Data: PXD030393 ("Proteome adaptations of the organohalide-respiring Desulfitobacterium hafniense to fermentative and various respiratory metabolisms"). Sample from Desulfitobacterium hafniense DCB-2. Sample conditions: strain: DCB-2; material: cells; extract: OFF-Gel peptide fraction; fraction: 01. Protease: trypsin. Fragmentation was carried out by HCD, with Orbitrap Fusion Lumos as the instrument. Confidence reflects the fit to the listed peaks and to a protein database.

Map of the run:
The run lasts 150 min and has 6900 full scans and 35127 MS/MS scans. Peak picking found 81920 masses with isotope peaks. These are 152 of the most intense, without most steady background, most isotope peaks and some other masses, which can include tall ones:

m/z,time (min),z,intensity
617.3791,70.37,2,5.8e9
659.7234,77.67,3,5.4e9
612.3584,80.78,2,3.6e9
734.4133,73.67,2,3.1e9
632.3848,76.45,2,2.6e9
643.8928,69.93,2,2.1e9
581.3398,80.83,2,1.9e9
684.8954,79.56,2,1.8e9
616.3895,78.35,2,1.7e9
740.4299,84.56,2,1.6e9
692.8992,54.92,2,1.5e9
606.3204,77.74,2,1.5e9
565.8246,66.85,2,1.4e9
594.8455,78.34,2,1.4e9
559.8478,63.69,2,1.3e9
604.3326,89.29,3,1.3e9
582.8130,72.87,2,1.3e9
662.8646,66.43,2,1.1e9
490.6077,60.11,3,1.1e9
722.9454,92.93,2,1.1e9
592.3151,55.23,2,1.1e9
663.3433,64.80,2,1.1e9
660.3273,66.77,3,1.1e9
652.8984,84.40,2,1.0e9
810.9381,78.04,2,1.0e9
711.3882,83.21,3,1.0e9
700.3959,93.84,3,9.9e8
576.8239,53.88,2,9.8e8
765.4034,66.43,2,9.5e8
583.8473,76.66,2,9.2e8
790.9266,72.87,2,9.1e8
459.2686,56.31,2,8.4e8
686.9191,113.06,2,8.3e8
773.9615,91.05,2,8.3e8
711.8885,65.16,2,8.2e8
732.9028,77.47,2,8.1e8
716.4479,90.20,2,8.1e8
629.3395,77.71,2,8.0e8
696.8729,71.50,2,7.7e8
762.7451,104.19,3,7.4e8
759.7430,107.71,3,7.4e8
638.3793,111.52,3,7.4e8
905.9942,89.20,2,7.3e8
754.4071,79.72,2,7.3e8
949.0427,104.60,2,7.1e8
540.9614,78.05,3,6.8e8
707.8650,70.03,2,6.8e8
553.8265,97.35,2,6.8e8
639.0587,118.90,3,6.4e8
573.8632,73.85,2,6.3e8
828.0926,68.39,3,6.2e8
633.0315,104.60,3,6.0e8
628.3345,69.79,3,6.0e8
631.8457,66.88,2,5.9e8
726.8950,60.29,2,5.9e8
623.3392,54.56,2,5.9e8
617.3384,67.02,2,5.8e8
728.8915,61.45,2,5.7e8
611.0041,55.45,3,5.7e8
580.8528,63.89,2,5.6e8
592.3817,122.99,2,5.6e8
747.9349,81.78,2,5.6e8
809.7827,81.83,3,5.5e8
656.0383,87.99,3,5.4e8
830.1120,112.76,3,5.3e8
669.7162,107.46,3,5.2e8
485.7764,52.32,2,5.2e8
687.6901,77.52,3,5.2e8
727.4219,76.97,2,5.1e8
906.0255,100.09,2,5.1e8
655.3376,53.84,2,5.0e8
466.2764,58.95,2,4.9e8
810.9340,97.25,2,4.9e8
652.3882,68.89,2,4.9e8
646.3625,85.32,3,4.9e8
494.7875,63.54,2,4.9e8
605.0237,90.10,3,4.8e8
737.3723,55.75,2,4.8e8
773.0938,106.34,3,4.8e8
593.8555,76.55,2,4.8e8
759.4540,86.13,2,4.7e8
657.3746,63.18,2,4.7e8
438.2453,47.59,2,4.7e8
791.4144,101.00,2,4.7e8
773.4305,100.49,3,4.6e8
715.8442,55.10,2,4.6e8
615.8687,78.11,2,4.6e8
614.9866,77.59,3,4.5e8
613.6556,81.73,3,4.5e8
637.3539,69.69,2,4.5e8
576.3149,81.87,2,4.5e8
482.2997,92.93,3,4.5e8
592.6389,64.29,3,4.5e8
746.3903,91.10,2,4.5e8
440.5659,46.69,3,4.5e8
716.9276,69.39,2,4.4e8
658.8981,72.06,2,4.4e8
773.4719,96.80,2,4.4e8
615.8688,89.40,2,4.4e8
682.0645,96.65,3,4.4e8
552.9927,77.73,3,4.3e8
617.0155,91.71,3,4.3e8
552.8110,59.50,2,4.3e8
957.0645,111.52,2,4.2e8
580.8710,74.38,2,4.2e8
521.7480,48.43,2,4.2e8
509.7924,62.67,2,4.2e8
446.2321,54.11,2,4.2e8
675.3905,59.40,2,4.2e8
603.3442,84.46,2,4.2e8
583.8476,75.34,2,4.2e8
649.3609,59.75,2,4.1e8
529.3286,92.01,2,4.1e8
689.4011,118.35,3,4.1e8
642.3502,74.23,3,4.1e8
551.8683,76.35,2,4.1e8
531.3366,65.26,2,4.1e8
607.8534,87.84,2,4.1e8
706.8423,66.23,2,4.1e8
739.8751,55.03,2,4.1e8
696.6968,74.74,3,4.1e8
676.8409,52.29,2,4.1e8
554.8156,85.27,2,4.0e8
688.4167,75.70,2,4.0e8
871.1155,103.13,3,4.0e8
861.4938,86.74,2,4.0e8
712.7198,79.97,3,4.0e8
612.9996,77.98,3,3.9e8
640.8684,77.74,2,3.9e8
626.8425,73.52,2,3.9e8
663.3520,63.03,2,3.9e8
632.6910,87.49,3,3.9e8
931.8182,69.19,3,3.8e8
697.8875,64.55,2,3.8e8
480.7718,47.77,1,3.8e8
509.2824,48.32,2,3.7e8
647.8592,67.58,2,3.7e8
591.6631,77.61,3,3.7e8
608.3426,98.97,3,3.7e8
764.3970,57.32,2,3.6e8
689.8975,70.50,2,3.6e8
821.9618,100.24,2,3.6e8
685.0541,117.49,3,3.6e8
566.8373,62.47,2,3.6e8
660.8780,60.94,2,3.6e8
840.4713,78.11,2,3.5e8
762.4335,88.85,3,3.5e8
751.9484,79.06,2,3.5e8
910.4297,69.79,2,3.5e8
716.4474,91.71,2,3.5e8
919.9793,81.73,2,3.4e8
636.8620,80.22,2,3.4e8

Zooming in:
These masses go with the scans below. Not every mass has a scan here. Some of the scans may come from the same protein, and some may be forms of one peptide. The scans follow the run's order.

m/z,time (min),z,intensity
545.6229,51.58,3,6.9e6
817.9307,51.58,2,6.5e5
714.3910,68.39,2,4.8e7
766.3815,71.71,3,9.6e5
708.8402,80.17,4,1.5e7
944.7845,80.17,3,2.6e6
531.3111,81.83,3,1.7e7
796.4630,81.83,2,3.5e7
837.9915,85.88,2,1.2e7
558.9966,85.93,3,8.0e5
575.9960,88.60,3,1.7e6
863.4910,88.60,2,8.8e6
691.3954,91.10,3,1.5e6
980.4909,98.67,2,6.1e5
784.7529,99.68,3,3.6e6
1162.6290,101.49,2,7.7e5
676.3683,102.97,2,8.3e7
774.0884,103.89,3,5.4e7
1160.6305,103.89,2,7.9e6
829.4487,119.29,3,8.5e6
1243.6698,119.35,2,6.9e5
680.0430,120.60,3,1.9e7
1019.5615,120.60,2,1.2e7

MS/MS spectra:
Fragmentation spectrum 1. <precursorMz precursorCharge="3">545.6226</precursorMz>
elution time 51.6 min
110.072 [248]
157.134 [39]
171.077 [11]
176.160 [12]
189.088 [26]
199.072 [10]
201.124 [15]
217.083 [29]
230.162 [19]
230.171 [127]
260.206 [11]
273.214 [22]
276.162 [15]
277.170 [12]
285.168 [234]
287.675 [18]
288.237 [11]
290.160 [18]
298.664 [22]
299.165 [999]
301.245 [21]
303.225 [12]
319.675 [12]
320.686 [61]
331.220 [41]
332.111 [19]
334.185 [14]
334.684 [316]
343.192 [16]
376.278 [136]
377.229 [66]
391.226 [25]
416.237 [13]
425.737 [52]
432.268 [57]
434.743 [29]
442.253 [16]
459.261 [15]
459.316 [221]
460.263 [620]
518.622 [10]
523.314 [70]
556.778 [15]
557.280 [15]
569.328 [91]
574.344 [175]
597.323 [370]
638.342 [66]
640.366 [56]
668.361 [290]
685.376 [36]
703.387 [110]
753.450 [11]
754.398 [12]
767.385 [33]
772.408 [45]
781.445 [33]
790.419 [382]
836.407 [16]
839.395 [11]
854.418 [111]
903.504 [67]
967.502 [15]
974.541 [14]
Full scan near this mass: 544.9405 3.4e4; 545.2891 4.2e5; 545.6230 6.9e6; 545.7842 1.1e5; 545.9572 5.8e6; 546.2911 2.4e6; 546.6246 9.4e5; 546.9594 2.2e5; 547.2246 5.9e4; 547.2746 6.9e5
Top hit: [TMT6plex]-TEHAISEDM[Oxidation]K[TMT6plex] (99%)
Marked peaks: 110.072 (Imm-H), 189.088 (SE-CO internal), 199.072 (SE-H2O internal), 201.124 (IS internal), 217.083 (SE internal), 230.171 (cleaved tag), 287.675 (y3-CH4SO++), 290.160 (b3-H2O++), 299.165 (b3++), 303.225 (a1), 319.675 (y3++), 331.220 (b1), 332.111 (SED internal), 334.684 (b4++), 376.278 (y1), 391.226 (b5++), 425.737 (b6-H2O++), 432.268 (a2), 434.743 (b6++), 442.253 (b2-H2O), 459.316 (y2-CH4SO), 460.263 (b2), 523.314 (y2), 556.778 (b8++), 557.280 (b8++ M+1), 569.328 (a3), 574.344 (y3-CH4SO), 597.323 (b3), 638.342 (y3), 640.366 (a4), 668.361 (b4), 703.387 (y4-CH4SO), 753.450 (a5), 767.385 (y4), 781.445 (b5), 790.419 (y5-CH4SO), 836.407 (y5-H2O), 854.418 (y5), 903.504 (y6-CH4SO), 967.502 (y6), 974.541 (y7-CH4SO)

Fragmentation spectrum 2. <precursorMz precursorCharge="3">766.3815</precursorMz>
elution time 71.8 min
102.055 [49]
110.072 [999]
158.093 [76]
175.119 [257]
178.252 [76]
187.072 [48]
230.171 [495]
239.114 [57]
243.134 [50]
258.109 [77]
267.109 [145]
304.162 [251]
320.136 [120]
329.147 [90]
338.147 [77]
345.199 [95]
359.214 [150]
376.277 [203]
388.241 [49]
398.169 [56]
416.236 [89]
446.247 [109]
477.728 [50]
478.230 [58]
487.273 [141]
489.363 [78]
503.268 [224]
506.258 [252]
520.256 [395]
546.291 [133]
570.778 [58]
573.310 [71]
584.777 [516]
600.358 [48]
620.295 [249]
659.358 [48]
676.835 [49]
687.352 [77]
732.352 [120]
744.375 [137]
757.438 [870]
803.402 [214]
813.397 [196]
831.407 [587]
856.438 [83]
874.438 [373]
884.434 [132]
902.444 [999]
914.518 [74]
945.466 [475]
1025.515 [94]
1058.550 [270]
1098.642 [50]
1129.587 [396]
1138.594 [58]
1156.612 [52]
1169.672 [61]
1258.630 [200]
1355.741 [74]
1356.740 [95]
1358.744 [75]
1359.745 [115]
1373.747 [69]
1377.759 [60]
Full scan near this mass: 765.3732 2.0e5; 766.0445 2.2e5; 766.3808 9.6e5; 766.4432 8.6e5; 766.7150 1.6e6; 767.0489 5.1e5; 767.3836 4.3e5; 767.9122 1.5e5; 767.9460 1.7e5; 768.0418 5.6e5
Top hit: [TMT6plex]-ESGPSGSAHEAIAAAGEIEER (99%)
Marked peaks: 102.055 (Imm-E), 110.072 (Imm-H), 158.093 (y1-NH3), 175.119 (y1), 187.072 (GE internal), 230.171 (cleaved tag), 239.114 (HE-CO internal), 243.134 (EI internal), 258.109 (AGE internal), 267.109 (HE internal), 304.162 (y2), 320.136 (AHE-H2O internal), 329.147 (SGPS internal), 338.147 (AHE internal), 359.214 (b1), 446.247 (b2), 503.268 (b3), 520.256 (b9++), 546.291 (y4), 584.777 (b10++), 620.295 (b11++), 659.358 (a5), 676.835 (b12++), 687.352 (b5), 732.352 (y6), 744.375 (b6), 813.397 (b7-H2O), 831.407 (b7), 884.434 (b8-H2O), 902.444 (b8), 945.466 (y9), 1058.550 (y10), 1129.587 (y11), 1258.630 (y12)

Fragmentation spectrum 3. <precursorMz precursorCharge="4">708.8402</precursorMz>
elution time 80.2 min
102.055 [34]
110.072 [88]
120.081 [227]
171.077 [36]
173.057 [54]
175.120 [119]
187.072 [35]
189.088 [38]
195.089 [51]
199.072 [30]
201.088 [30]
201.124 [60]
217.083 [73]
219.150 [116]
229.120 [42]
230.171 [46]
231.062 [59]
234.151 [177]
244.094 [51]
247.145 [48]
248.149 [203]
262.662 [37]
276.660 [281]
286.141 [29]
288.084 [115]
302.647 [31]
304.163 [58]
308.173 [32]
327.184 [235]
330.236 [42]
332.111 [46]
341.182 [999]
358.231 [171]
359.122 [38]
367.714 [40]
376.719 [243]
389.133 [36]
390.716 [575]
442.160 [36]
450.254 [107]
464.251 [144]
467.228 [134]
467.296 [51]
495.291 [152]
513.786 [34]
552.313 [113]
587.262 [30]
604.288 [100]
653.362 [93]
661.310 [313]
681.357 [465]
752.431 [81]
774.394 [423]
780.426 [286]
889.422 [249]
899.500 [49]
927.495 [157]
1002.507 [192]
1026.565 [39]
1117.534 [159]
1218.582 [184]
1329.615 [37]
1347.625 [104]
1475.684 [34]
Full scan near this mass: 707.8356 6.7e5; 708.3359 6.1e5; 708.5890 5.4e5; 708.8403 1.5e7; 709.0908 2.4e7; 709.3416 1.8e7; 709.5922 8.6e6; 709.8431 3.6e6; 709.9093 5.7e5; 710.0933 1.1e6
Top hit: [TMT6plex]-QHGEVFVTDDGAETDLDLGHYER (99%)
Marked peaks: 102.055 (Imm-E), 110.072 (Imm-H), 120.081 (Imm-F), 173.057 (DG internal), 175.120 (y1), 187.072 (GE internal), 189.088 (TD-CO internal), 195.089 (HG internal), 199.072 (TD-H2O internal), 201.088 (AE internal), 201.124 (VT internal), 217.083 (TD internal), 219.150 (VF-CO internal), 229.120 (EV internal), 230.171 (cleaved tag), 231.062 (DD internal), 244.094 (DGA internal), 247.145 (VF internal), 248.149 (b2++), 276.660 (b3++), 286.141 (GEV internal), 288.084 (DDG internal), 302.647 (y4++), 304.163 (y2), 308.173 (LGH internal), 330.236 (a1), 332.111 (TDD internal), 341.182 (b4++), 358.231 (b1), 359.122 (DDGA internal), 389.133 (TDDG internal), 390.716 (b5++), 464.251 (b6++), 467.228 (y3), 467.296 (a2), 495.291 (b2), 513.786 (b7++), 552.313 (b3), 587.262 (y4-NH3), 604.288 (y4), 653.362 (a4), 661.310 (y5), 681.357 (b4), 752.431 (a5), 774.394 (y6), 780.426 (b5), 889.422 (y7), 899.500 (a6), 927.495 (b6), 1002.507 (y8), 1026.565 (b7), 1117.534 (y9), 1218.582 (y10), 1329.615 (b22++), 1347.625 (y11), 1475.684 (y13)

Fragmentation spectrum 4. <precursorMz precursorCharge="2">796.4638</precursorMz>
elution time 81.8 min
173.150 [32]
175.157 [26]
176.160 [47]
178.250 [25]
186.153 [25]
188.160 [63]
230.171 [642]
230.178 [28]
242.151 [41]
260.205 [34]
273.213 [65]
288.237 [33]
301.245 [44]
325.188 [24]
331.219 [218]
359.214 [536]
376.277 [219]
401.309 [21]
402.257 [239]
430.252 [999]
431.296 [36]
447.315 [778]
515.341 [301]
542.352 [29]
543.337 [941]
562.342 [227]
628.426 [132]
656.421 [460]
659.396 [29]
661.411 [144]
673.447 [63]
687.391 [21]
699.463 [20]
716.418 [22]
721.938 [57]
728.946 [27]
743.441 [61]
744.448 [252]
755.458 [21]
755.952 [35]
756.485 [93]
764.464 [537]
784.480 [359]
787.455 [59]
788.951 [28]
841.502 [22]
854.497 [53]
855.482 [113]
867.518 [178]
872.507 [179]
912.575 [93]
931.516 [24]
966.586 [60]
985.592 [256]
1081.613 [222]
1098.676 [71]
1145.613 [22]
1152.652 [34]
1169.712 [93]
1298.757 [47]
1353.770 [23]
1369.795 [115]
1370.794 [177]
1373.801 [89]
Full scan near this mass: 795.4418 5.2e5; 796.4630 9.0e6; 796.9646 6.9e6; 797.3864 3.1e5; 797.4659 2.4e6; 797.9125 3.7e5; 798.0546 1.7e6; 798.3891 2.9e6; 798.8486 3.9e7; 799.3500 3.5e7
Top hit: [TMT6plex]-EAIIQM[Oxidation]VDAK[TMT6plex] (99%)
Marked peaks: 230.171 (cleaved tag), 242.151 (IQ internal), 331.219 (a1), 359.214 (b1), 376.277 (y1), 402.257 (a2), 430.252 (b2), 447.315 (y2), 515.341 (a3), 543.337 (b3), 562.342 (y3), 628.426 (a4), 656.421 (b4), 661.411 (y4), 744.448 (y5-CH4SO), 756.485 (a5), 764.464 (precursor-CH4SO++), 784.480 (b5), 787.455 (precursor-H2O++), 867.518 (b6-CH4SO), 872.507 (y6-CH4SO), 931.516 (b6), 966.586 (b7-CH4SO), 985.592 (y7-CH4SO), 1081.613 (b8-CH4SO), 1098.676 (y8-CH4SO), 1145.613 (b8), 1152.652 (b9-CH4SO), 1169.712 (y9-CH4SO)

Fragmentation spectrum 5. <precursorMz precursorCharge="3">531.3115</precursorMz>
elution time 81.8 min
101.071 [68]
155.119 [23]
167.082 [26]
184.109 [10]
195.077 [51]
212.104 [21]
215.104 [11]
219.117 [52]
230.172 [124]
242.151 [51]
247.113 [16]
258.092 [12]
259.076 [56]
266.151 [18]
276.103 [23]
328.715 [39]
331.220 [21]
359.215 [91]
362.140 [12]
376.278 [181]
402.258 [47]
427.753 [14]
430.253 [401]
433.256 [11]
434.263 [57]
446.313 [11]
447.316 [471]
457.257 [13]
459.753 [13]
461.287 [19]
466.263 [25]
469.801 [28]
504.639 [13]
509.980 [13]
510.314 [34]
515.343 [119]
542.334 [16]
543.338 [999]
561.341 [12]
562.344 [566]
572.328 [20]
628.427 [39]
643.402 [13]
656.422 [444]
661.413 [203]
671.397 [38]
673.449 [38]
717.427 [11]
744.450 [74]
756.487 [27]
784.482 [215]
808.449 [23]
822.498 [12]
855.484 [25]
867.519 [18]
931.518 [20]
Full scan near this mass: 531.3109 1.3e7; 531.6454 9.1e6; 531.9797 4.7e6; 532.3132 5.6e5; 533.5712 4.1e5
Same neutral mass as scan 4, at another charge and at about the same time. The peaks in common include that scan's b3, b4, b5, b6, y1, y2, y3 and y4.
Top hit: [TMT6plex]-EAIIQM[Oxidation]VDAK[TMT6plex] (99%)
Marked peaks: 101.071 (Imm-Q), 215.104 (VD internal), 219.117 (M[Oxidation]V-CO internal), 230.172 (cleaved tag), 242.151 (IQ internal), 247.113 (M[Oxidation]V internal), 276.103 (QM[Oxidation] internal), 331.220 (a1), 359.215 (b1), 362.140 (M[Oxidation]VD internal), 376.278 (y1), 402.258 (a2), 430.253 (b2), 447.316 (y2), 459.753 (y6-H2O++), 509.980 (precursor-CH4SO+++), 515.343 (a3), 543.338 (b3), 562.344 (y3), 628.427 (a4), 643.402 (y4-H2O), 656.422 (b4), 661.413 (y4), 744.450 (y5-CH4SO), 756.487 (a5), 784.482 (b5), 808.449 (y5), 867.519 (b6-CH4SO), 931.518 (b6)

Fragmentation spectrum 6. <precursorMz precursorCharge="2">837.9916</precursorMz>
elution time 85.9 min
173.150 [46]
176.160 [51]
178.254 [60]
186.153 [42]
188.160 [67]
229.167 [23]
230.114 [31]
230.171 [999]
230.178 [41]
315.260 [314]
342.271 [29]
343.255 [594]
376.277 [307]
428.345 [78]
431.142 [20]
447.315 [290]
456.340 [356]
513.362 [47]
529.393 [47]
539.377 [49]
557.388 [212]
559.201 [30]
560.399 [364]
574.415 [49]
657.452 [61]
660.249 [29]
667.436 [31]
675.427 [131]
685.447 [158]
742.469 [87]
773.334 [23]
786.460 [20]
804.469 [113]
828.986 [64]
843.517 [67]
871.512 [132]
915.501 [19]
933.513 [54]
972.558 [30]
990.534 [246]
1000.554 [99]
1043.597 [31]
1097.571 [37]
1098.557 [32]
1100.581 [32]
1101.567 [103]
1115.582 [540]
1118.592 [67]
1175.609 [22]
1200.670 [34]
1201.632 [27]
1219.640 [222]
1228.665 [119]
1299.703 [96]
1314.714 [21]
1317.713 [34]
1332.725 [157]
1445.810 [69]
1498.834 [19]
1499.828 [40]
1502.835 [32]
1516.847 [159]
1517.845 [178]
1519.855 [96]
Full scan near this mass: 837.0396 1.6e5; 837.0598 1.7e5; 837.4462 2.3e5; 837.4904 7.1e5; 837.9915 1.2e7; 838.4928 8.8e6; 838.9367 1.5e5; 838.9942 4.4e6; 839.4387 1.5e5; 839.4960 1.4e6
Top hit: [TMT6plex]-LLTQGEEDIAK[TMT6plex] (99%)
Marked peaks: 230.114 (TQ internal), 230.171 (cleaved tag), 315.260 (a1), 343.255 (b1), 376.277 (y1), 428.345 (a2), 431.142 (GEED internal), 447.315 (y2), 456.340 (b2), 529.393 (a3), 539.377 (b3-H2O), 557.388 (b3), 560.399 (y3), 657.452 (a4), 667.436 (b4-H2O), 675.427 (y4), 685.447 (b4), 742.469 (b5), 786.460 (y5-H2O), 804.469 (y5), 828.986 (precursor-H2O++), 843.517 (a6), 871.512 (b6), 915.501 (y6-H2O), 933.513 (y6), 972.558 (a7), 990.534 (y7), 1000.554 (b7), 1097.571 (b8-H2O), 1098.557 (b8-NH3), 1100.581 (y8-H2O), 1101.567 (y8-NH3), 1115.582 (b8), 1118.592 (y8), 1200.670 (a9), 1201.632 (y9-H2O), 1219.640 (y9), 1228.665 (b9), 1299.703 (b10), 1314.714 (y10-H2O), 1332.725 (y10)

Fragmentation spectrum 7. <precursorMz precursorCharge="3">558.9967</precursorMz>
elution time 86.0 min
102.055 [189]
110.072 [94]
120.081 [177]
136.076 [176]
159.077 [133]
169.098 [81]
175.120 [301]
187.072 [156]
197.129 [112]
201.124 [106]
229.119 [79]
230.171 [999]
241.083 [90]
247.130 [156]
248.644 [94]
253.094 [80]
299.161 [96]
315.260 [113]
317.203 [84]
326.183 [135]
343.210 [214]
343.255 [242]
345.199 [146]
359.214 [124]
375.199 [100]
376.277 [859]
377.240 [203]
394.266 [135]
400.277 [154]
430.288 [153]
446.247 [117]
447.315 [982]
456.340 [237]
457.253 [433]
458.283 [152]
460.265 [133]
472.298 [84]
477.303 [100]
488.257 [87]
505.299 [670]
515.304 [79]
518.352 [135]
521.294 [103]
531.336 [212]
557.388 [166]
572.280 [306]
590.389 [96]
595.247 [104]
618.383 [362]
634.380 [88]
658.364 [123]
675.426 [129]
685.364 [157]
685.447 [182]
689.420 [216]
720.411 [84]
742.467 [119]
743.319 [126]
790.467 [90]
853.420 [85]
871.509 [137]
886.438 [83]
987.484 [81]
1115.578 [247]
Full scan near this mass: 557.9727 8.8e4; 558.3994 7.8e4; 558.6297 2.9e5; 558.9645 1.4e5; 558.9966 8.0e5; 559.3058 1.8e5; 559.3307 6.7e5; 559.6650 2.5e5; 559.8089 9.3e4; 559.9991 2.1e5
The same neutral mass as scan 6, in a different charge state and at about the same time. Shared peaks include that scan's b3, b4, b5, b6, b8, y1, y2 and y4.
Top hit: [TMT6plex]-LLTQGEEDIAK[TMT6plex] (99%)
Marked peaks: 102.055 (Imm-E), 230.171 (cleaved tag), 315.260 (a1), 343.255 (b1), 376.277 (y1), 430.288 (y2-NH3), 447.315 (y2), 456.340 (b2), 557.388 (b3), 675.426 (y4), 685.447 (b4), 742.467 (b5), 871.509 (b6), 1115.578 (b8)

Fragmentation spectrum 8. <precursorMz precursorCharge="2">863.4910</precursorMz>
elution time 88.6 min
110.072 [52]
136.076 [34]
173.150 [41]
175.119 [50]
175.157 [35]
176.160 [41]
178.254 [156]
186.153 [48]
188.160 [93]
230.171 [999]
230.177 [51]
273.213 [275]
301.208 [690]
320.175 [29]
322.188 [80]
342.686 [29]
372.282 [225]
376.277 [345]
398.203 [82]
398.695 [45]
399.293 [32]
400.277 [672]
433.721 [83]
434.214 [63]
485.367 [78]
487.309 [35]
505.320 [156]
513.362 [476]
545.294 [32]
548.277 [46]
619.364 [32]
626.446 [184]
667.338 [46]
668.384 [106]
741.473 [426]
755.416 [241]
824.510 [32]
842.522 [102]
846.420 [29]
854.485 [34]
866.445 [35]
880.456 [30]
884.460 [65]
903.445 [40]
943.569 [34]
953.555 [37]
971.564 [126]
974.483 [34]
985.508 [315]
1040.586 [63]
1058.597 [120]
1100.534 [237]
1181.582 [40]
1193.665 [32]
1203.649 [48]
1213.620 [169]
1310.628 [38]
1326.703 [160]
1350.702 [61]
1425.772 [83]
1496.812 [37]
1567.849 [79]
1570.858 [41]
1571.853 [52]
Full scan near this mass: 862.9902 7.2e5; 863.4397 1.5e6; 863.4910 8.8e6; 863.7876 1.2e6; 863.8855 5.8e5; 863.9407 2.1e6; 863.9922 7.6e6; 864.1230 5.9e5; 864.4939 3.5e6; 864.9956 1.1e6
Top hit: [TMT6plex]-AVLLDTESYEK[TMT6plex] (99%)
Marked peaks: 136.076 (Imm-Y), 230.171 (cleaved tag), 273.213 (a1), 301.208 (b1), 372.282 (a2), 376.277 (y1), 400.277 (b2), 485.367 (a3), 487.309 (y2-H2O), 505.320 (y2), 513.362 (b3), 626.446 (b4), 668.384 (y3), 741.473 (b5), 755.416 (y4), 824.510 (b6-H2O), 842.522 (b6), 854.485 (precursor-H2O++), 866.445 (y5-H2O), 884.460 (y5), 943.569 (a7), 953.555 (b7-H2O), 971.564 (b7), 985.508 (y6), 1040.586 (b8-H2O), 1058.597 (b8), 1100.534 (y7), 1203.649 (b9-H2O), 1213.620 (y8), 1326.703 (y9), 1350.702 (b10), 1425.772 (y10)

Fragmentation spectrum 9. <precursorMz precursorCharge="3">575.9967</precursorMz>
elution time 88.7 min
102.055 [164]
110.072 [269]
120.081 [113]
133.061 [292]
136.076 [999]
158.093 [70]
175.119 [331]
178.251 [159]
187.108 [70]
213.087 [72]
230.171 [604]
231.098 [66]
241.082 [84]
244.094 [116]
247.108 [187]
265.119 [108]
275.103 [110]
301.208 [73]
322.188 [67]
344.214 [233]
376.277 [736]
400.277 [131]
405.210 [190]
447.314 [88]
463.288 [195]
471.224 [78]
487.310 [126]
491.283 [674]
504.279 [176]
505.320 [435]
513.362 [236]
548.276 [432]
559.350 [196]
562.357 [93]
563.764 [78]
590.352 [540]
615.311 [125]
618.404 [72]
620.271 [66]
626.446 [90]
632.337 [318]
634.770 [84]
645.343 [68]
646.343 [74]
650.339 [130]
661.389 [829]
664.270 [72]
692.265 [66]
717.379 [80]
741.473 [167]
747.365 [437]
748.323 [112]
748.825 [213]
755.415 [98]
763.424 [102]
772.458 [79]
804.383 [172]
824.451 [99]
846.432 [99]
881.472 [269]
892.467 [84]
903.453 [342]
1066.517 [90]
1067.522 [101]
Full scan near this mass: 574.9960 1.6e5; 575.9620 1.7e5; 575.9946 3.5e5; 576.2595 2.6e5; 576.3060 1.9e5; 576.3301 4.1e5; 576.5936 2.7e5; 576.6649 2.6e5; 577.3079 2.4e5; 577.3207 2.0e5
Same neutral mass as scan 8, at another charge and at about the same time. Recurring here: that scan's b1, b2, b3, b4, b5, y1, y2 and y4.
Top hit: [TMT6plex]-AVLLDTESYEK[TMT6plex] (99%)
Marked peaks: 102.055 (Imm-E), 136.076 (Imm-Y), 230.171 (cleaved tag), 301.208 (b1), 376.277 (y1), 400.277 (b2), 405.210 (y8+++), 487.310 (y2-H2O), 505.320 (y2), 513.362 (b3), 626.446 (b4), 741.473 (b5), 755.415 (y4)

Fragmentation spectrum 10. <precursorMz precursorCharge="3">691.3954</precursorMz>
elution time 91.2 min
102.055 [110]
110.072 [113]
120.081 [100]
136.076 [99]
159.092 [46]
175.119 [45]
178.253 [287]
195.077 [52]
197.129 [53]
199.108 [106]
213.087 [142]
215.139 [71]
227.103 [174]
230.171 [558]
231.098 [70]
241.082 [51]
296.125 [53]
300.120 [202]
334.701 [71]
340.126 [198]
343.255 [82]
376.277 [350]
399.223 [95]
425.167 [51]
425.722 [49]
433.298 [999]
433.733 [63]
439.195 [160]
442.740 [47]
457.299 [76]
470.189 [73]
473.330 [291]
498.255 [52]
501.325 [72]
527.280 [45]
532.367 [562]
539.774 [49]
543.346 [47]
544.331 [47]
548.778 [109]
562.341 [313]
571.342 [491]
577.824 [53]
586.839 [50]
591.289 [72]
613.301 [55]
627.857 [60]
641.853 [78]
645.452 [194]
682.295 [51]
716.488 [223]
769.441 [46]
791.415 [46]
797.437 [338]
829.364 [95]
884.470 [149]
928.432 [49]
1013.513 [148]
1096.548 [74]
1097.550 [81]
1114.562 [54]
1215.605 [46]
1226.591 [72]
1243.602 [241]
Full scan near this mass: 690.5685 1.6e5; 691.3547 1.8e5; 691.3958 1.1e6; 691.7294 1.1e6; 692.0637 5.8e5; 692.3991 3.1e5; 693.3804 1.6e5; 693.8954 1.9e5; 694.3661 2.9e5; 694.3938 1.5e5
Top hit: [TMT6plex]-INNPQ[Deamidated]SETEIAIVGK[TMT6plex] (99%)
Marked peaks: 102.055 (Imm-E), 199.108 (PQ[Deamidated]-CO internal), 213.087 (ET-H2O internal), 227.103 (PQ[Deamidated] internal), 230.171 (cleaved tag), 231.098 (ET internal), 343.255 (b1), 376.277 (y1), 433.298 (y2), 457.299 (b2), 532.367 (y3), 543.346 (a3), 571.342 (b3), 645.452 (y4), 716.488 (y5), 769.441 (a5), 797.437 (b5), 884.470 (b6), 1013.513 (b7), 1096.548 (b8-H2O), 1097.550 (b8-H2O M+1), 1114.562 (b8), 1215.605 (a9), 1243.602 (b9)

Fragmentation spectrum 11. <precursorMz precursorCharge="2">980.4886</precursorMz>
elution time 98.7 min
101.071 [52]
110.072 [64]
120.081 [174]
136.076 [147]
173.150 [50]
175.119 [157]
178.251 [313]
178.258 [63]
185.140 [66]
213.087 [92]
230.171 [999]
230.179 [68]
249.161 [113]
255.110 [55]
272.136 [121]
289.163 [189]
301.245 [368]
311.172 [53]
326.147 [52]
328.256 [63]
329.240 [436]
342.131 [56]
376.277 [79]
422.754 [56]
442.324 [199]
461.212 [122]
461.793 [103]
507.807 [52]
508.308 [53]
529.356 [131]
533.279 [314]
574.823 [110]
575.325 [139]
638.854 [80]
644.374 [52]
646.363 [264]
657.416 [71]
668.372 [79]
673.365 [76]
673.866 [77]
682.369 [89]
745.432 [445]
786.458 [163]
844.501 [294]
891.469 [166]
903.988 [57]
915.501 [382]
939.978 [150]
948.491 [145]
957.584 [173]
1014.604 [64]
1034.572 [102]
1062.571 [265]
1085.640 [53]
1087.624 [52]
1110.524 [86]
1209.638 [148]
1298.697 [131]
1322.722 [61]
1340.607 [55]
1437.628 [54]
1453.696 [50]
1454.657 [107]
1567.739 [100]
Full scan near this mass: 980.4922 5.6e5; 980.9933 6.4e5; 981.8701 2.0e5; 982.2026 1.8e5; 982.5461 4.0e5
Top hit: [TMT6plex]-VLSQEEFFLSM[Oxidation]DRN (95%)
Marked peaks: 101.071 (Imm-Q), 120.081 (Imm-F), 230.171 (cleaved tag), 272.136 (y2-NH3), 289.163 (y2), 301.245 (a1), 329.240 (b1), 442.324 (b2), 529.356 (b3), 657.416 (b4), 786.458 (b5), 915.501 (b6), 948.491 (precursor-CH4SO++), 1034.572 (a7), 1062.571 (b7), 1110.524 (y9-CH4SO), 1209.638 (b8), 1322.722 (b9), 1454.657 (y12-CH4SO), 1567.739 (y13-CH4SO)

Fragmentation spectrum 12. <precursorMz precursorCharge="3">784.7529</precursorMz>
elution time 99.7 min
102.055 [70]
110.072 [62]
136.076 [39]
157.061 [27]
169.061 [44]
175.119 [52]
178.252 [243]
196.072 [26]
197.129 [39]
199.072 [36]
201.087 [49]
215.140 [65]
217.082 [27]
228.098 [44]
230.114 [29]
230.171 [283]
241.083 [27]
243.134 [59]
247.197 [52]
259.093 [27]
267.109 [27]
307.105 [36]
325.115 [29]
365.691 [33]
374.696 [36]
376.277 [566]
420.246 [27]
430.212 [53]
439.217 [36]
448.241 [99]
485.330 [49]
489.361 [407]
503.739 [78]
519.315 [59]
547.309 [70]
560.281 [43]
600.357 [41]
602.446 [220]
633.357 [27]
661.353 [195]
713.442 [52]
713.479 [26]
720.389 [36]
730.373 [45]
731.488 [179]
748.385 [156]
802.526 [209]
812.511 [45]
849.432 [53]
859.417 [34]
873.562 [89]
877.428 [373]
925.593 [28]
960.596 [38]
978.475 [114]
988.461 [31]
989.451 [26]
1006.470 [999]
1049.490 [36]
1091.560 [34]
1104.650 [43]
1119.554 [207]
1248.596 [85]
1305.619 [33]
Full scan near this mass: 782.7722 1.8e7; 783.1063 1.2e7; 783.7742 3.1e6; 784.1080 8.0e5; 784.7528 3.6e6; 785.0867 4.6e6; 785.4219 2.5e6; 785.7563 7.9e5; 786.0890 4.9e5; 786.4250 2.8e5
Top hit: [TMT6plex]-W[Dioxidation]VNSEEIEGSSAAELLK[TMT6plex] (90%)
Marked peaks: 102.055 (Imm-E), 199.072 (SE-H2O internal), 201.087 (AE internal), 215.140 (EI-CO internal), 217.082 (SE internal), 230.114 (SAA internal), 230.171 (cleaved tag), 241.083 (EE-H2O internal), 243.134 (EI internal), 259.093 (EE internal), 376.277 (y1), 420.246 (a1), 448.241 (b1), 489.361 (y2), 519.315 (a2), 547.309 (b2), 602.446 (y3), 633.357 (a3), 661.353 (b3), 713.479 (y4-H2O), 720.389 (a4), 730.373 (b4-H2O), 731.488 (y4), 748.385 (b4), 802.526 (y5), 849.432 (a5), 859.417 (b5-H2O), 873.562 (y6), 877.428 (b5), 960.596 (y7), 978.475 (a6), 988.461 (b6-H2O), 989.451 (b6-NH3), 1006.470 (b6), 1091.560 (a7), 1104.650 (y9), 1119.554 (b7), 1248.596 (b8), 1305.619 (b9)

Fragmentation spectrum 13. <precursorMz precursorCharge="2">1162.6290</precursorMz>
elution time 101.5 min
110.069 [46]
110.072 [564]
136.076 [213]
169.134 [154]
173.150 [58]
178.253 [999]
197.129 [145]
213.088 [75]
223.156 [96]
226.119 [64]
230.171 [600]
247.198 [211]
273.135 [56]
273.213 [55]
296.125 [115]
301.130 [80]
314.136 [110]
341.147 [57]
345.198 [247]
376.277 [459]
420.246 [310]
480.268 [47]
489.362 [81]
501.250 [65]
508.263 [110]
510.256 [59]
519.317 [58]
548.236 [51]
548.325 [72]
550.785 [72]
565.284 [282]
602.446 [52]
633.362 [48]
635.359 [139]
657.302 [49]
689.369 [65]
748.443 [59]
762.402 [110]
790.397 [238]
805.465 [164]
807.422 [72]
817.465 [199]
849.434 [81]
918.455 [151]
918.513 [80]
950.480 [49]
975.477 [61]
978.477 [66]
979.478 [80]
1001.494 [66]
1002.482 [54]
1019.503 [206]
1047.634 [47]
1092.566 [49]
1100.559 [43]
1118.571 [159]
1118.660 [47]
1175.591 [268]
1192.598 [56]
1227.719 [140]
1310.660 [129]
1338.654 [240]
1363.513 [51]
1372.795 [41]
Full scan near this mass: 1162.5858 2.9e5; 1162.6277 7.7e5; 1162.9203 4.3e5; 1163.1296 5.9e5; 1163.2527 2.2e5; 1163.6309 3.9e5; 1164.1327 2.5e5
Top hit: [TMT6plex]-W[Trp->Kynurenin]VNSEEIEGSSAAELLK[TMT6plex] (40%)
Marked peaks: 230.171 (cleaved tag), 376.277 (y1), 420.246 (b1), 489.362 (y2), 519.317 (b2), 602.446 (y3), 633.362 (b3), 849.434 (b5), 950.480 (a6), 978.477 (b6), 979.478 (b6 M+1), 1047.634 (y8)

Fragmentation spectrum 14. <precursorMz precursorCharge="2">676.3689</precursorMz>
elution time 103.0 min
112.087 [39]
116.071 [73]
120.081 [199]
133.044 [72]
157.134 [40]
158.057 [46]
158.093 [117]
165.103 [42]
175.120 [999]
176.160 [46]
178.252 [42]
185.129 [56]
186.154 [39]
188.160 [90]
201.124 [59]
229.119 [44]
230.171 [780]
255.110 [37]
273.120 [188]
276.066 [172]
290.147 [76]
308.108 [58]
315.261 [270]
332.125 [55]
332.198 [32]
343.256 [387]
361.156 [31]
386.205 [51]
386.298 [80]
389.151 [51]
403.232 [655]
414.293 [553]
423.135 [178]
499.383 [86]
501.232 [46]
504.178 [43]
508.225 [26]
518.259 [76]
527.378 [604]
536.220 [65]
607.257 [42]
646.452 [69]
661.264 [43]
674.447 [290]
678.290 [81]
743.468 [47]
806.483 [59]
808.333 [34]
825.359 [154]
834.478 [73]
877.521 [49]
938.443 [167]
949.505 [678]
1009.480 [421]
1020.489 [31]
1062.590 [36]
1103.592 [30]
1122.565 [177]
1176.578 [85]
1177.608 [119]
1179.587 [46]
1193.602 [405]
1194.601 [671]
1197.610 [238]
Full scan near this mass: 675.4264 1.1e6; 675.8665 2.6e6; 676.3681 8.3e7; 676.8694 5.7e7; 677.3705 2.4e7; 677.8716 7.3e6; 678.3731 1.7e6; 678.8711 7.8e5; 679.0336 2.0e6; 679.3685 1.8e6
Top hit: [TMT6plex]-LALFC[Carbamidomethyl]DIDR (99%)
Marked peaks: 112.087 (Imm-R-NH3), 120.081 (Imm-F), 133.044 (Imm-C(cam)), 157.134 (AL-CO internal), 158.093 (y1-NH3), 175.120 (y1), 185.129 (AL internal), 201.124 (DI-CO internal), 229.119 (DI internal), 230.171 (cleaved tag), 273.120 (y2-NH3), 276.066 (C[Carbamidomethyl]D internal), 290.147 (y2), 308.108 (FC[Carbamidomethyl] internal), 315.261 (a1), 332.198 (ALF internal), 343.256 (b1), 386.205 (y3-NH3), 386.298 (a2), 389.151 (C[Carbamidomethyl]DI internal), 403.232 (y3), 414.293 (b2), 423.135 (FC[Carbamidomethyl]D internal), 499.383 (a3), 501.232 (y4-NH3), 504.178 (C[Carbamidomethyl]DID internal), 518.259 (y4), 527.378 (b3), 536.220 (LFC[Carbamidomethyl]D internal), 646.452 (a4), 661.264 (y5-NH3), 674.447 (b4), 678.290 (y5), 806.483 (a5), 808.333 (y6-NH3), 825.359 (y6), 834.478 (b5), 938.443 (y7), 949.505 (b6), 1009.480 (y8), 1062.590 (b7), 1177.608 (b8)

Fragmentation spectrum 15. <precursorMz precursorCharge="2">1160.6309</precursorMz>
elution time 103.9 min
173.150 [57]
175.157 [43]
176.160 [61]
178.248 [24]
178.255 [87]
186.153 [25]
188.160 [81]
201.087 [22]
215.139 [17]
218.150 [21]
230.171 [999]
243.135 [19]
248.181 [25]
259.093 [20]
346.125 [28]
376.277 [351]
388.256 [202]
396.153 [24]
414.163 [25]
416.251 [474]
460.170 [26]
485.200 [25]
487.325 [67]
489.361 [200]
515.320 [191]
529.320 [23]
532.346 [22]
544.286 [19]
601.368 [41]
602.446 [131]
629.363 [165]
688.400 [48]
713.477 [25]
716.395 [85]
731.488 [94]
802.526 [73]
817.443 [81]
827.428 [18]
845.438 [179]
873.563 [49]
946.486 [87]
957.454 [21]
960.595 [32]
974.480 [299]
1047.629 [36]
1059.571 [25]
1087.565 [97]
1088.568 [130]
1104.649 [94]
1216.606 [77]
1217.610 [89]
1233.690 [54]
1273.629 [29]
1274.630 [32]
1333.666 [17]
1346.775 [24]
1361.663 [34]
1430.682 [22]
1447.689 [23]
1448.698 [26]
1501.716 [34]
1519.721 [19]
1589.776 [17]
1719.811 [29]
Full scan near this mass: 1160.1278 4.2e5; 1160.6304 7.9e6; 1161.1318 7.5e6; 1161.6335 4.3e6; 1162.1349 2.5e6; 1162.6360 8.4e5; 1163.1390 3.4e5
Compared with scan 12, the neutral mass is about 31.99 Da lighter. Shared peaks include scan 12's y1, y2, y3, y4, y5, y6, y7 and y9. Moved by the same mass: scan 12's b1 to 416.251, b2 to 515.320, b3 to 629.363, b4 to 716.395, b5 to 845.438.
Top hit: [TMT6plex]-WVNSEEIEGSSAAELLK[TMT6plex] (99%)
Marked peaks: 201.087 (AE internal), 215.139 (EI-CO internal), 230.171 (cleaved tag), 243.135 (EI internal), 259.093 (EE internal), 346.125 (SEE internal), 376.277 (y1), 388.256 (a1), 416.251 (b1), 460.170 (NSEE internal), 487.325 (a2), 489.361 (y2), 515.320 (b2), 601.368 (a3), 602.446 (y3), 629.363 (b3), 688.400 (a4), 713.477 (y4-H2O), 716.395 (b4), 731.488 (y4), 802.526 (y5), 817.443 (a5), 827.428 (b5-H2O), 845.438 (b5), 873.563 (y6), 946.486 (a6), 957.454 (b6-NH3), 960.595 (y7), 974.480 (b6), 1047.629 (y8), 1059.571 (a7), 1087.565 (b7), 1088.568 (b7 M+1), 1104.649 (y9), 1216.606 (b8), 1217.610 (b8 M+1), 1233.690 (y10), 1273.629 (b9), 1274.630 (b9 M+1), 1346.775 (y11), 1447.689 (b11), 1448.698 (b11 M+1), 1501.716 (b12-NH3), 1589.776 (b13)

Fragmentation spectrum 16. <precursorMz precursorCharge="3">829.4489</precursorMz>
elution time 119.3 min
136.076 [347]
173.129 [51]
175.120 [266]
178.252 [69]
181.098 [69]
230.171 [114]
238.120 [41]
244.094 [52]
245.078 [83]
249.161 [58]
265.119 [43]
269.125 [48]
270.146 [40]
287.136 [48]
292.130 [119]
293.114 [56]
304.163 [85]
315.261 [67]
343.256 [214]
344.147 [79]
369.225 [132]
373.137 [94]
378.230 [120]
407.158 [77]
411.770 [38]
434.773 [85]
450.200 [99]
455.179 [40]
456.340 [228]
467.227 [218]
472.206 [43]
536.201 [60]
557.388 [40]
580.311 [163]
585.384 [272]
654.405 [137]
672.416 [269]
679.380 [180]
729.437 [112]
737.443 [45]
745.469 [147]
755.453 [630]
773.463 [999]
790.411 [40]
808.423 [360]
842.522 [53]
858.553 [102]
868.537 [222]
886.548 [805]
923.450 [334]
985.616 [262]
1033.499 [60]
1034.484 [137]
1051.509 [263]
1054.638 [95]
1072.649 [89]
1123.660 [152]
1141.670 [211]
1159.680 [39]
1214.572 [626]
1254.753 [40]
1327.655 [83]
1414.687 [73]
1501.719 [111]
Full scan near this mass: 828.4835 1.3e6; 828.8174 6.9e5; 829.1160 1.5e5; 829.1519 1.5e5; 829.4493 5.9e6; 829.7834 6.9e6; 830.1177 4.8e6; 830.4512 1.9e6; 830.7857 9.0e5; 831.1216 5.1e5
Top hit: [TMT6plex]-LIESTLVSSIYQDEVIYER (99%)
Marked peaks: 136.076 (Imm-Y), 175.120 (y1), 230.171 (cleaved tag), 244.094 (QD internal), 245.078 (DE internal), 265.119 (YE-CO internal), 287.136 (y2-NH3), 292.130 (YQ internal), 293.114 (YE internal), 304.163 (y2), 315.261 (a1), 343.256 (b1), 344.147 (DEV internal), 373.137 (QDE internal), 407.158 (YQD internal), 450.200 (y3-NH3), 456.340 (b2), 467.227 (y3), 472.206 (QDEV internal), 536.201 (YQDE internal), 557.388 (a3), 580.311 (y4), 585.384 (b3), 654.405 (b4-H2O), 672.416 (b4), 679.380 (y5), 745.469 (a5), 755.453 (b5-H2O), 773.463 (b5), 790.411 (y6-H2O), 808.423 (y6), 858.553 (a6), 868.537 (b6-H2O), 886.548 (b6), 923.450 (y7), 985.616 (b7), 1033.499 (y8-H2O), 1034.484 (y8-NH3), 1051.509 (y8), 1054.638 (b8-H2O), 1072.649 (b8), 1141.670 (b9-H2O), 1159.680 (b9), 1214.572 (y9), 1254.753 (b10-H2O), 1327.655 (y10), 1414.687 (y11), 1501.719 (y12)

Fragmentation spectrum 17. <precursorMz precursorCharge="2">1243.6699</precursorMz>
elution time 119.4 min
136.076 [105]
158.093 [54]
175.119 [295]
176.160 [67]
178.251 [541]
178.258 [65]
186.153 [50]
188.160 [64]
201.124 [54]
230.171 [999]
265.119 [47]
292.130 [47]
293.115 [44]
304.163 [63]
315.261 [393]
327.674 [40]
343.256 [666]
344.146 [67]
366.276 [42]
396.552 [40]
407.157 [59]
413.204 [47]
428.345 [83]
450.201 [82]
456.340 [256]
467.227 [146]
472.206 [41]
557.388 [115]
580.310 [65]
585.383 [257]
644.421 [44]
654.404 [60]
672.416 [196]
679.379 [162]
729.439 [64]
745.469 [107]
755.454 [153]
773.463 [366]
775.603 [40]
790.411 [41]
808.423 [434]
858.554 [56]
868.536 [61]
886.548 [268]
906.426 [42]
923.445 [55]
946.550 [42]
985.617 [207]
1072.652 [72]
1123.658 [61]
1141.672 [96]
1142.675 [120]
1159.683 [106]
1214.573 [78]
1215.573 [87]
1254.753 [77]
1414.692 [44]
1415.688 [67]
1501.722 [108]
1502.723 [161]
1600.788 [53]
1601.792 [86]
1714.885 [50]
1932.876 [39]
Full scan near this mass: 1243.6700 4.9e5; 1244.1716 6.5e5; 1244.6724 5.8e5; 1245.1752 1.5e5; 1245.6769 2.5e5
The same neutral mass as scan 16, at another charge and at about the same time. Shared peaks include scan 16's y3, y4, y5, y6, y7, y9, y11 and y12.
Top hit: [TMT6plex]-LIESTLVSSIYQDEVIYER (99%)
Marked peaks: 136.076 (Imm-Y), 158.093 (y1-NH3), 175.119 (y1), 201.124 (SI internal), 230.171 (cleaved tag), 265.119 (YE-CO internal), 292.130 (YQ internal), 293.115 (YE internal), 304.163 (y2), 315.261 (a1), 343.256 (b1), 344.146 (DEV internal), 407.157 (YQD internal), 428.345 (a2), 450.201 (y3-NH3), 456.340 (b2), 467.227 (y3), 472.206 (QDEV internal), 557.388 (a3), 580.310 (y4), 585.383 (b3), 644.421 (a4), 654.404 (b4-H2O), 672.416 (b4), 679.379 (y5), 745.469 (a5), 755.454 (b5-H2O), 773.463 (b5), 790.411 (y6-H2O), 808.423 (y6), 858.554 (a6), 868.536 (b6-H2O), 886.548 (b6), 906.426 (y7-NH3), 923.445 (y7), 985.617 (b7), 1072.652 (b8), 1141.672 (b9-H2O), 1142.675 (b9-H2O M+1), 1159.683 (b9), 1214.573 (y9), 1215.573 (y9 M+1), 1254.753 (b10-H2O), 1414.692 (y11), 1415.688 (y11 M+1), 1501.722 (y12), 1502.723 (y12 M+1), 1600.788 (y13), 1601.792 (y13 M+1)

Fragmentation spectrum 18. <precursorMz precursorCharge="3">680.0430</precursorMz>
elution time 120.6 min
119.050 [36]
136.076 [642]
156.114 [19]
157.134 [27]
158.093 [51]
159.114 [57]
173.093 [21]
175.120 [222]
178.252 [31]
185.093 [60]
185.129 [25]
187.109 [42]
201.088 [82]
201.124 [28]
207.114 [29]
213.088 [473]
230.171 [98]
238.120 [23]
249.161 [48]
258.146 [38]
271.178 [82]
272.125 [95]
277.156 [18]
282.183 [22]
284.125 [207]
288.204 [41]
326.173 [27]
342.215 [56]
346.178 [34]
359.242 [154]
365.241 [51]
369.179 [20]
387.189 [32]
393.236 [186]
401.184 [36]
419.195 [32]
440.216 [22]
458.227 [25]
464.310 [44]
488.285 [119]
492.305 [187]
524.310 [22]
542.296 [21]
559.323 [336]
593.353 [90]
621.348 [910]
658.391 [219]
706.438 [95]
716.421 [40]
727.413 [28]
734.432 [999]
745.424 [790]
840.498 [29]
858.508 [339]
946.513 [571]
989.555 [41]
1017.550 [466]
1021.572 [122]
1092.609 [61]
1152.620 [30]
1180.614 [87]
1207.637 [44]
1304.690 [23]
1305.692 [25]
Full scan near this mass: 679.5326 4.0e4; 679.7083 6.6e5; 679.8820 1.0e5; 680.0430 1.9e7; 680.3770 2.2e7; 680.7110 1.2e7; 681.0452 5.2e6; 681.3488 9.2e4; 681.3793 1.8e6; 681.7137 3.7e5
Top hit: [TMT6plex]-YVELPDAYLSVAEALR (99%)
Marked peaks: 136.076 (Imm-Y), 157.134 (AL-CO internal), 158.093 (y1-NH3), 159.114 (SV-CO internal), 173.093 (AE-CO internal), 175.120 (y1), 185.093 (PD-CO internal), 185.129 (AL internal), 187.109 (SV internal), 201.088 (AE internal), 201.124 (LS internal), 213.088 (PD internal), 230.171 (cleaved tag), 249.161 (YL-CO internal), 258.146 (SVA internal), 271.178 (y2-NH3), 272.125 (AEA internal), 277.156 (YL internal), 284.125 (PDA internal), 288.204 (y2), 326.173 (LPD internal), 342.215 (y3-NH3), 359.242 (y3), 365.241 (a1), 387.189 (SVAE internal), 393.236 (b1), 464.310 (a2), 488.285 (y4), 492.305 (b2), 542.296 (y5-NH3), 559.323 (y5), 593.353 (a3), 621.348 (b3), 658.391 (y6), 706.438 (a4), 716.421 (b4-H2O), 727.413 (y7-H2O), 734.432 (b4), 745.424 (y7), 840.498 (y8-H2O), 858.508 (y8), 946.513 (b6), 989.555 (a7), 1017.550 (b7), 1021.572 (y9), 1092.609 (y10), 1152.620 (a8), 1180.614 (b8), 1207.637 (y11), 1304.690 (y12), 1305.692 (y12 M+1)

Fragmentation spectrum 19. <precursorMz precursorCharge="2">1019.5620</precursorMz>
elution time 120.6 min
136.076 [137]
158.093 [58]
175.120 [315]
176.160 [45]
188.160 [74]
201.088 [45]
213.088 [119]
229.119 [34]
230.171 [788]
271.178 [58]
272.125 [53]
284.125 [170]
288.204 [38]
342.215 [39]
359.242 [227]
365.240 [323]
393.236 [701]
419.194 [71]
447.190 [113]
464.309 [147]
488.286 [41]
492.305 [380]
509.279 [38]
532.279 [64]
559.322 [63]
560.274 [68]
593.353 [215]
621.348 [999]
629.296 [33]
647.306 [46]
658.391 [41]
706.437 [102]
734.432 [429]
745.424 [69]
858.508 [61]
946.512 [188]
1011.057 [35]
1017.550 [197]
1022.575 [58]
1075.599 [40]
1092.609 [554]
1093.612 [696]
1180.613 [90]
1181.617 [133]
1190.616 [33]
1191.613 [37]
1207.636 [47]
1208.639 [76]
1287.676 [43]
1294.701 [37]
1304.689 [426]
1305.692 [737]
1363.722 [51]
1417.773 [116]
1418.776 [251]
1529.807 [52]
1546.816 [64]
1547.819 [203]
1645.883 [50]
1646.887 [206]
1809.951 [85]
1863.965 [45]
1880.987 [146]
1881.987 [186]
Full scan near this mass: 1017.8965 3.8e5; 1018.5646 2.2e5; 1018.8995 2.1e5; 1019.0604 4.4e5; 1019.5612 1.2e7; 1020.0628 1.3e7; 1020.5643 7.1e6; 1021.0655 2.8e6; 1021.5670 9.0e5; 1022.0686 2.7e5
Same neutral mass as scan 18, at another charge and at about the same time. Shared peaks include scan 18's y4, y5, y6, y7, y8, y10, y11 and y12.
Top hit: [TMT6plex]-YVELPDAYLSVAEALR (99%)
Marked peaks: 136.076 (Imm-Y), 158.093 (y1-NH3), 175.120 (y1), 201.088 (AE internal), 213.088 (PD internal), 229.119 (VE internal), 230.171 (cleaved tag), 271.178 (y2-NH3), 272.125 (AEA internal), 284.125 (PDA internal), 288.204 (y2), 342.215 (y3-NH3), 359.242 (y3), 365.240 (a1), 393.236 (b1), 447.190 (PDAY internal), 464.309 (a2), 488.286 (y4), 492.305 (b2), 559.322 (y5), 560.274 (PDAYL internal), 593.353 (a3), 621.348 (b3), 647.306 (PDAYLS internal), 658.391 (y6), 706.437 (a4), 734.432 (b4), 745.424 (y7), 858.508 (y8), 946.512 (b6), 1017.550 (b7), 1092.609 (y10), 1093.612 (y10 M+1), 1180.613 (b8), 1190.616 (y11-NH3), 1191.613 (y11-NH3 M+1), 1207.636 (y11), 1304.689 (y12), 1417.773 (y13), 1546.816 (y14), 1645.883 (y15)

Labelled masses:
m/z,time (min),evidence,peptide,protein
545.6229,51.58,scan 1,[TMT6plex]-TEHAISEDM[Oxidation]K[TMT6plex],pyrG
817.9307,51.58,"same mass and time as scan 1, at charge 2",[TMT6plex]-TEHAISEDM[Oxidation]K[TMT6plex],pyrG
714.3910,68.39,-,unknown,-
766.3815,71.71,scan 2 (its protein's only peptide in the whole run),[TMT6plex]-ESGPSGSAHEAIAAAGEIEER,Sodium:solute symporter (B8FR52) (rests on one peptide)
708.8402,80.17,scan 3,[TMT6plex]-QHGEVFVTDDGAETDLDLGHYER,pyrG
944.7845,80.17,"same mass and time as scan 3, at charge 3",[TMT6plex]-QHGEVFVTDDGAETDLDLGHYER,pyrG
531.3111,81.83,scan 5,[TMT6plex]-EAIIQM[Oxidation]VDAK[TMT6plex],pyrG
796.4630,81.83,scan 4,[TMT6plex]-EAIIQM[Oxidation]VDAK[TMT6plex],pyrG
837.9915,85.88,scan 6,[TMT6plex]-LLTQGEEDIAK[TMT6plex],Antitoxin (B8FUY9)
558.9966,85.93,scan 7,[TMT6plex]-LLTQGEEDIAK[TMT6plex],Antitoxin (B8FUY9)
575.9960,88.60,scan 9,[TMT6plex]-AVLLDTESYEK[TMT6plex],Antitoxin (B8FUY9)
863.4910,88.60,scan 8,[TMT6plex]-AVLLDTESYEK[TMT6plex],Antitoxin (B8FUY9)
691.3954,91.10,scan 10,[TMT6plex]-INNPQ[Deamidated]SETEIAIVGK[TMT6plex],pyrG
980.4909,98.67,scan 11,[TMT6plex]-VLSQEEFFLSM[Oxidation]DRN,Antitoxin (B8FUY9)
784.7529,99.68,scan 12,[TMT6plex]-W[Dioxidation]VNSEEIEGSSAAELLK[TMT6plex],pyrG
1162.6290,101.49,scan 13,[TMT6plex]-W[Trp->Kynurenin]VNSEEIEGSSAAELLK[TMT6plex] (only a guess),"pyrG, if the peptide is right"
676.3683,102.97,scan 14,[TMT6plex]-LALFC[Carbamidomethyl]DIDR,pyrG
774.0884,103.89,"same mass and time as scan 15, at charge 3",[TMT6plex]-WVNSEEIEGSSAAELLK[TMT6plex],pyrG
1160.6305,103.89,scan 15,[TMT6plex]-WVNSEEIEGSSAAELLK[TMT6plex],pyrG
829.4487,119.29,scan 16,[TMT6plex]-LIESTLVSSIYQDEVIYER,pyrG
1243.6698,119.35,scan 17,[TMT6plex]-LIESTLVSSIYQDEVIYER,pyrG
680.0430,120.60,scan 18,[TMT6plex]-YVELPDAYLSVAEALR,pyrG
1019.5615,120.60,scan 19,[TMT6plex]-YVELPDAYLSVAEALR,pyrG

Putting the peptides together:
- Scans 1, 3, 4, 5, 10, 12, 14, 15, 16, 17, 18 and 19: 8 peptides of CTP synthase (pyrG, Q24MK9). These scans cover residues 55-77, 213-222, 225-243, 284-314, 328-344 and 440-458 of its 532 residues. Scan 13 may belong here too.
- Scans 6, 7, 8, 9 and 11: 3 peptides of Antitoxin (Dhaf_0569, B8FUY9). These scans cover residues 41-51, 61-71 and 74-87 of its 87 residues.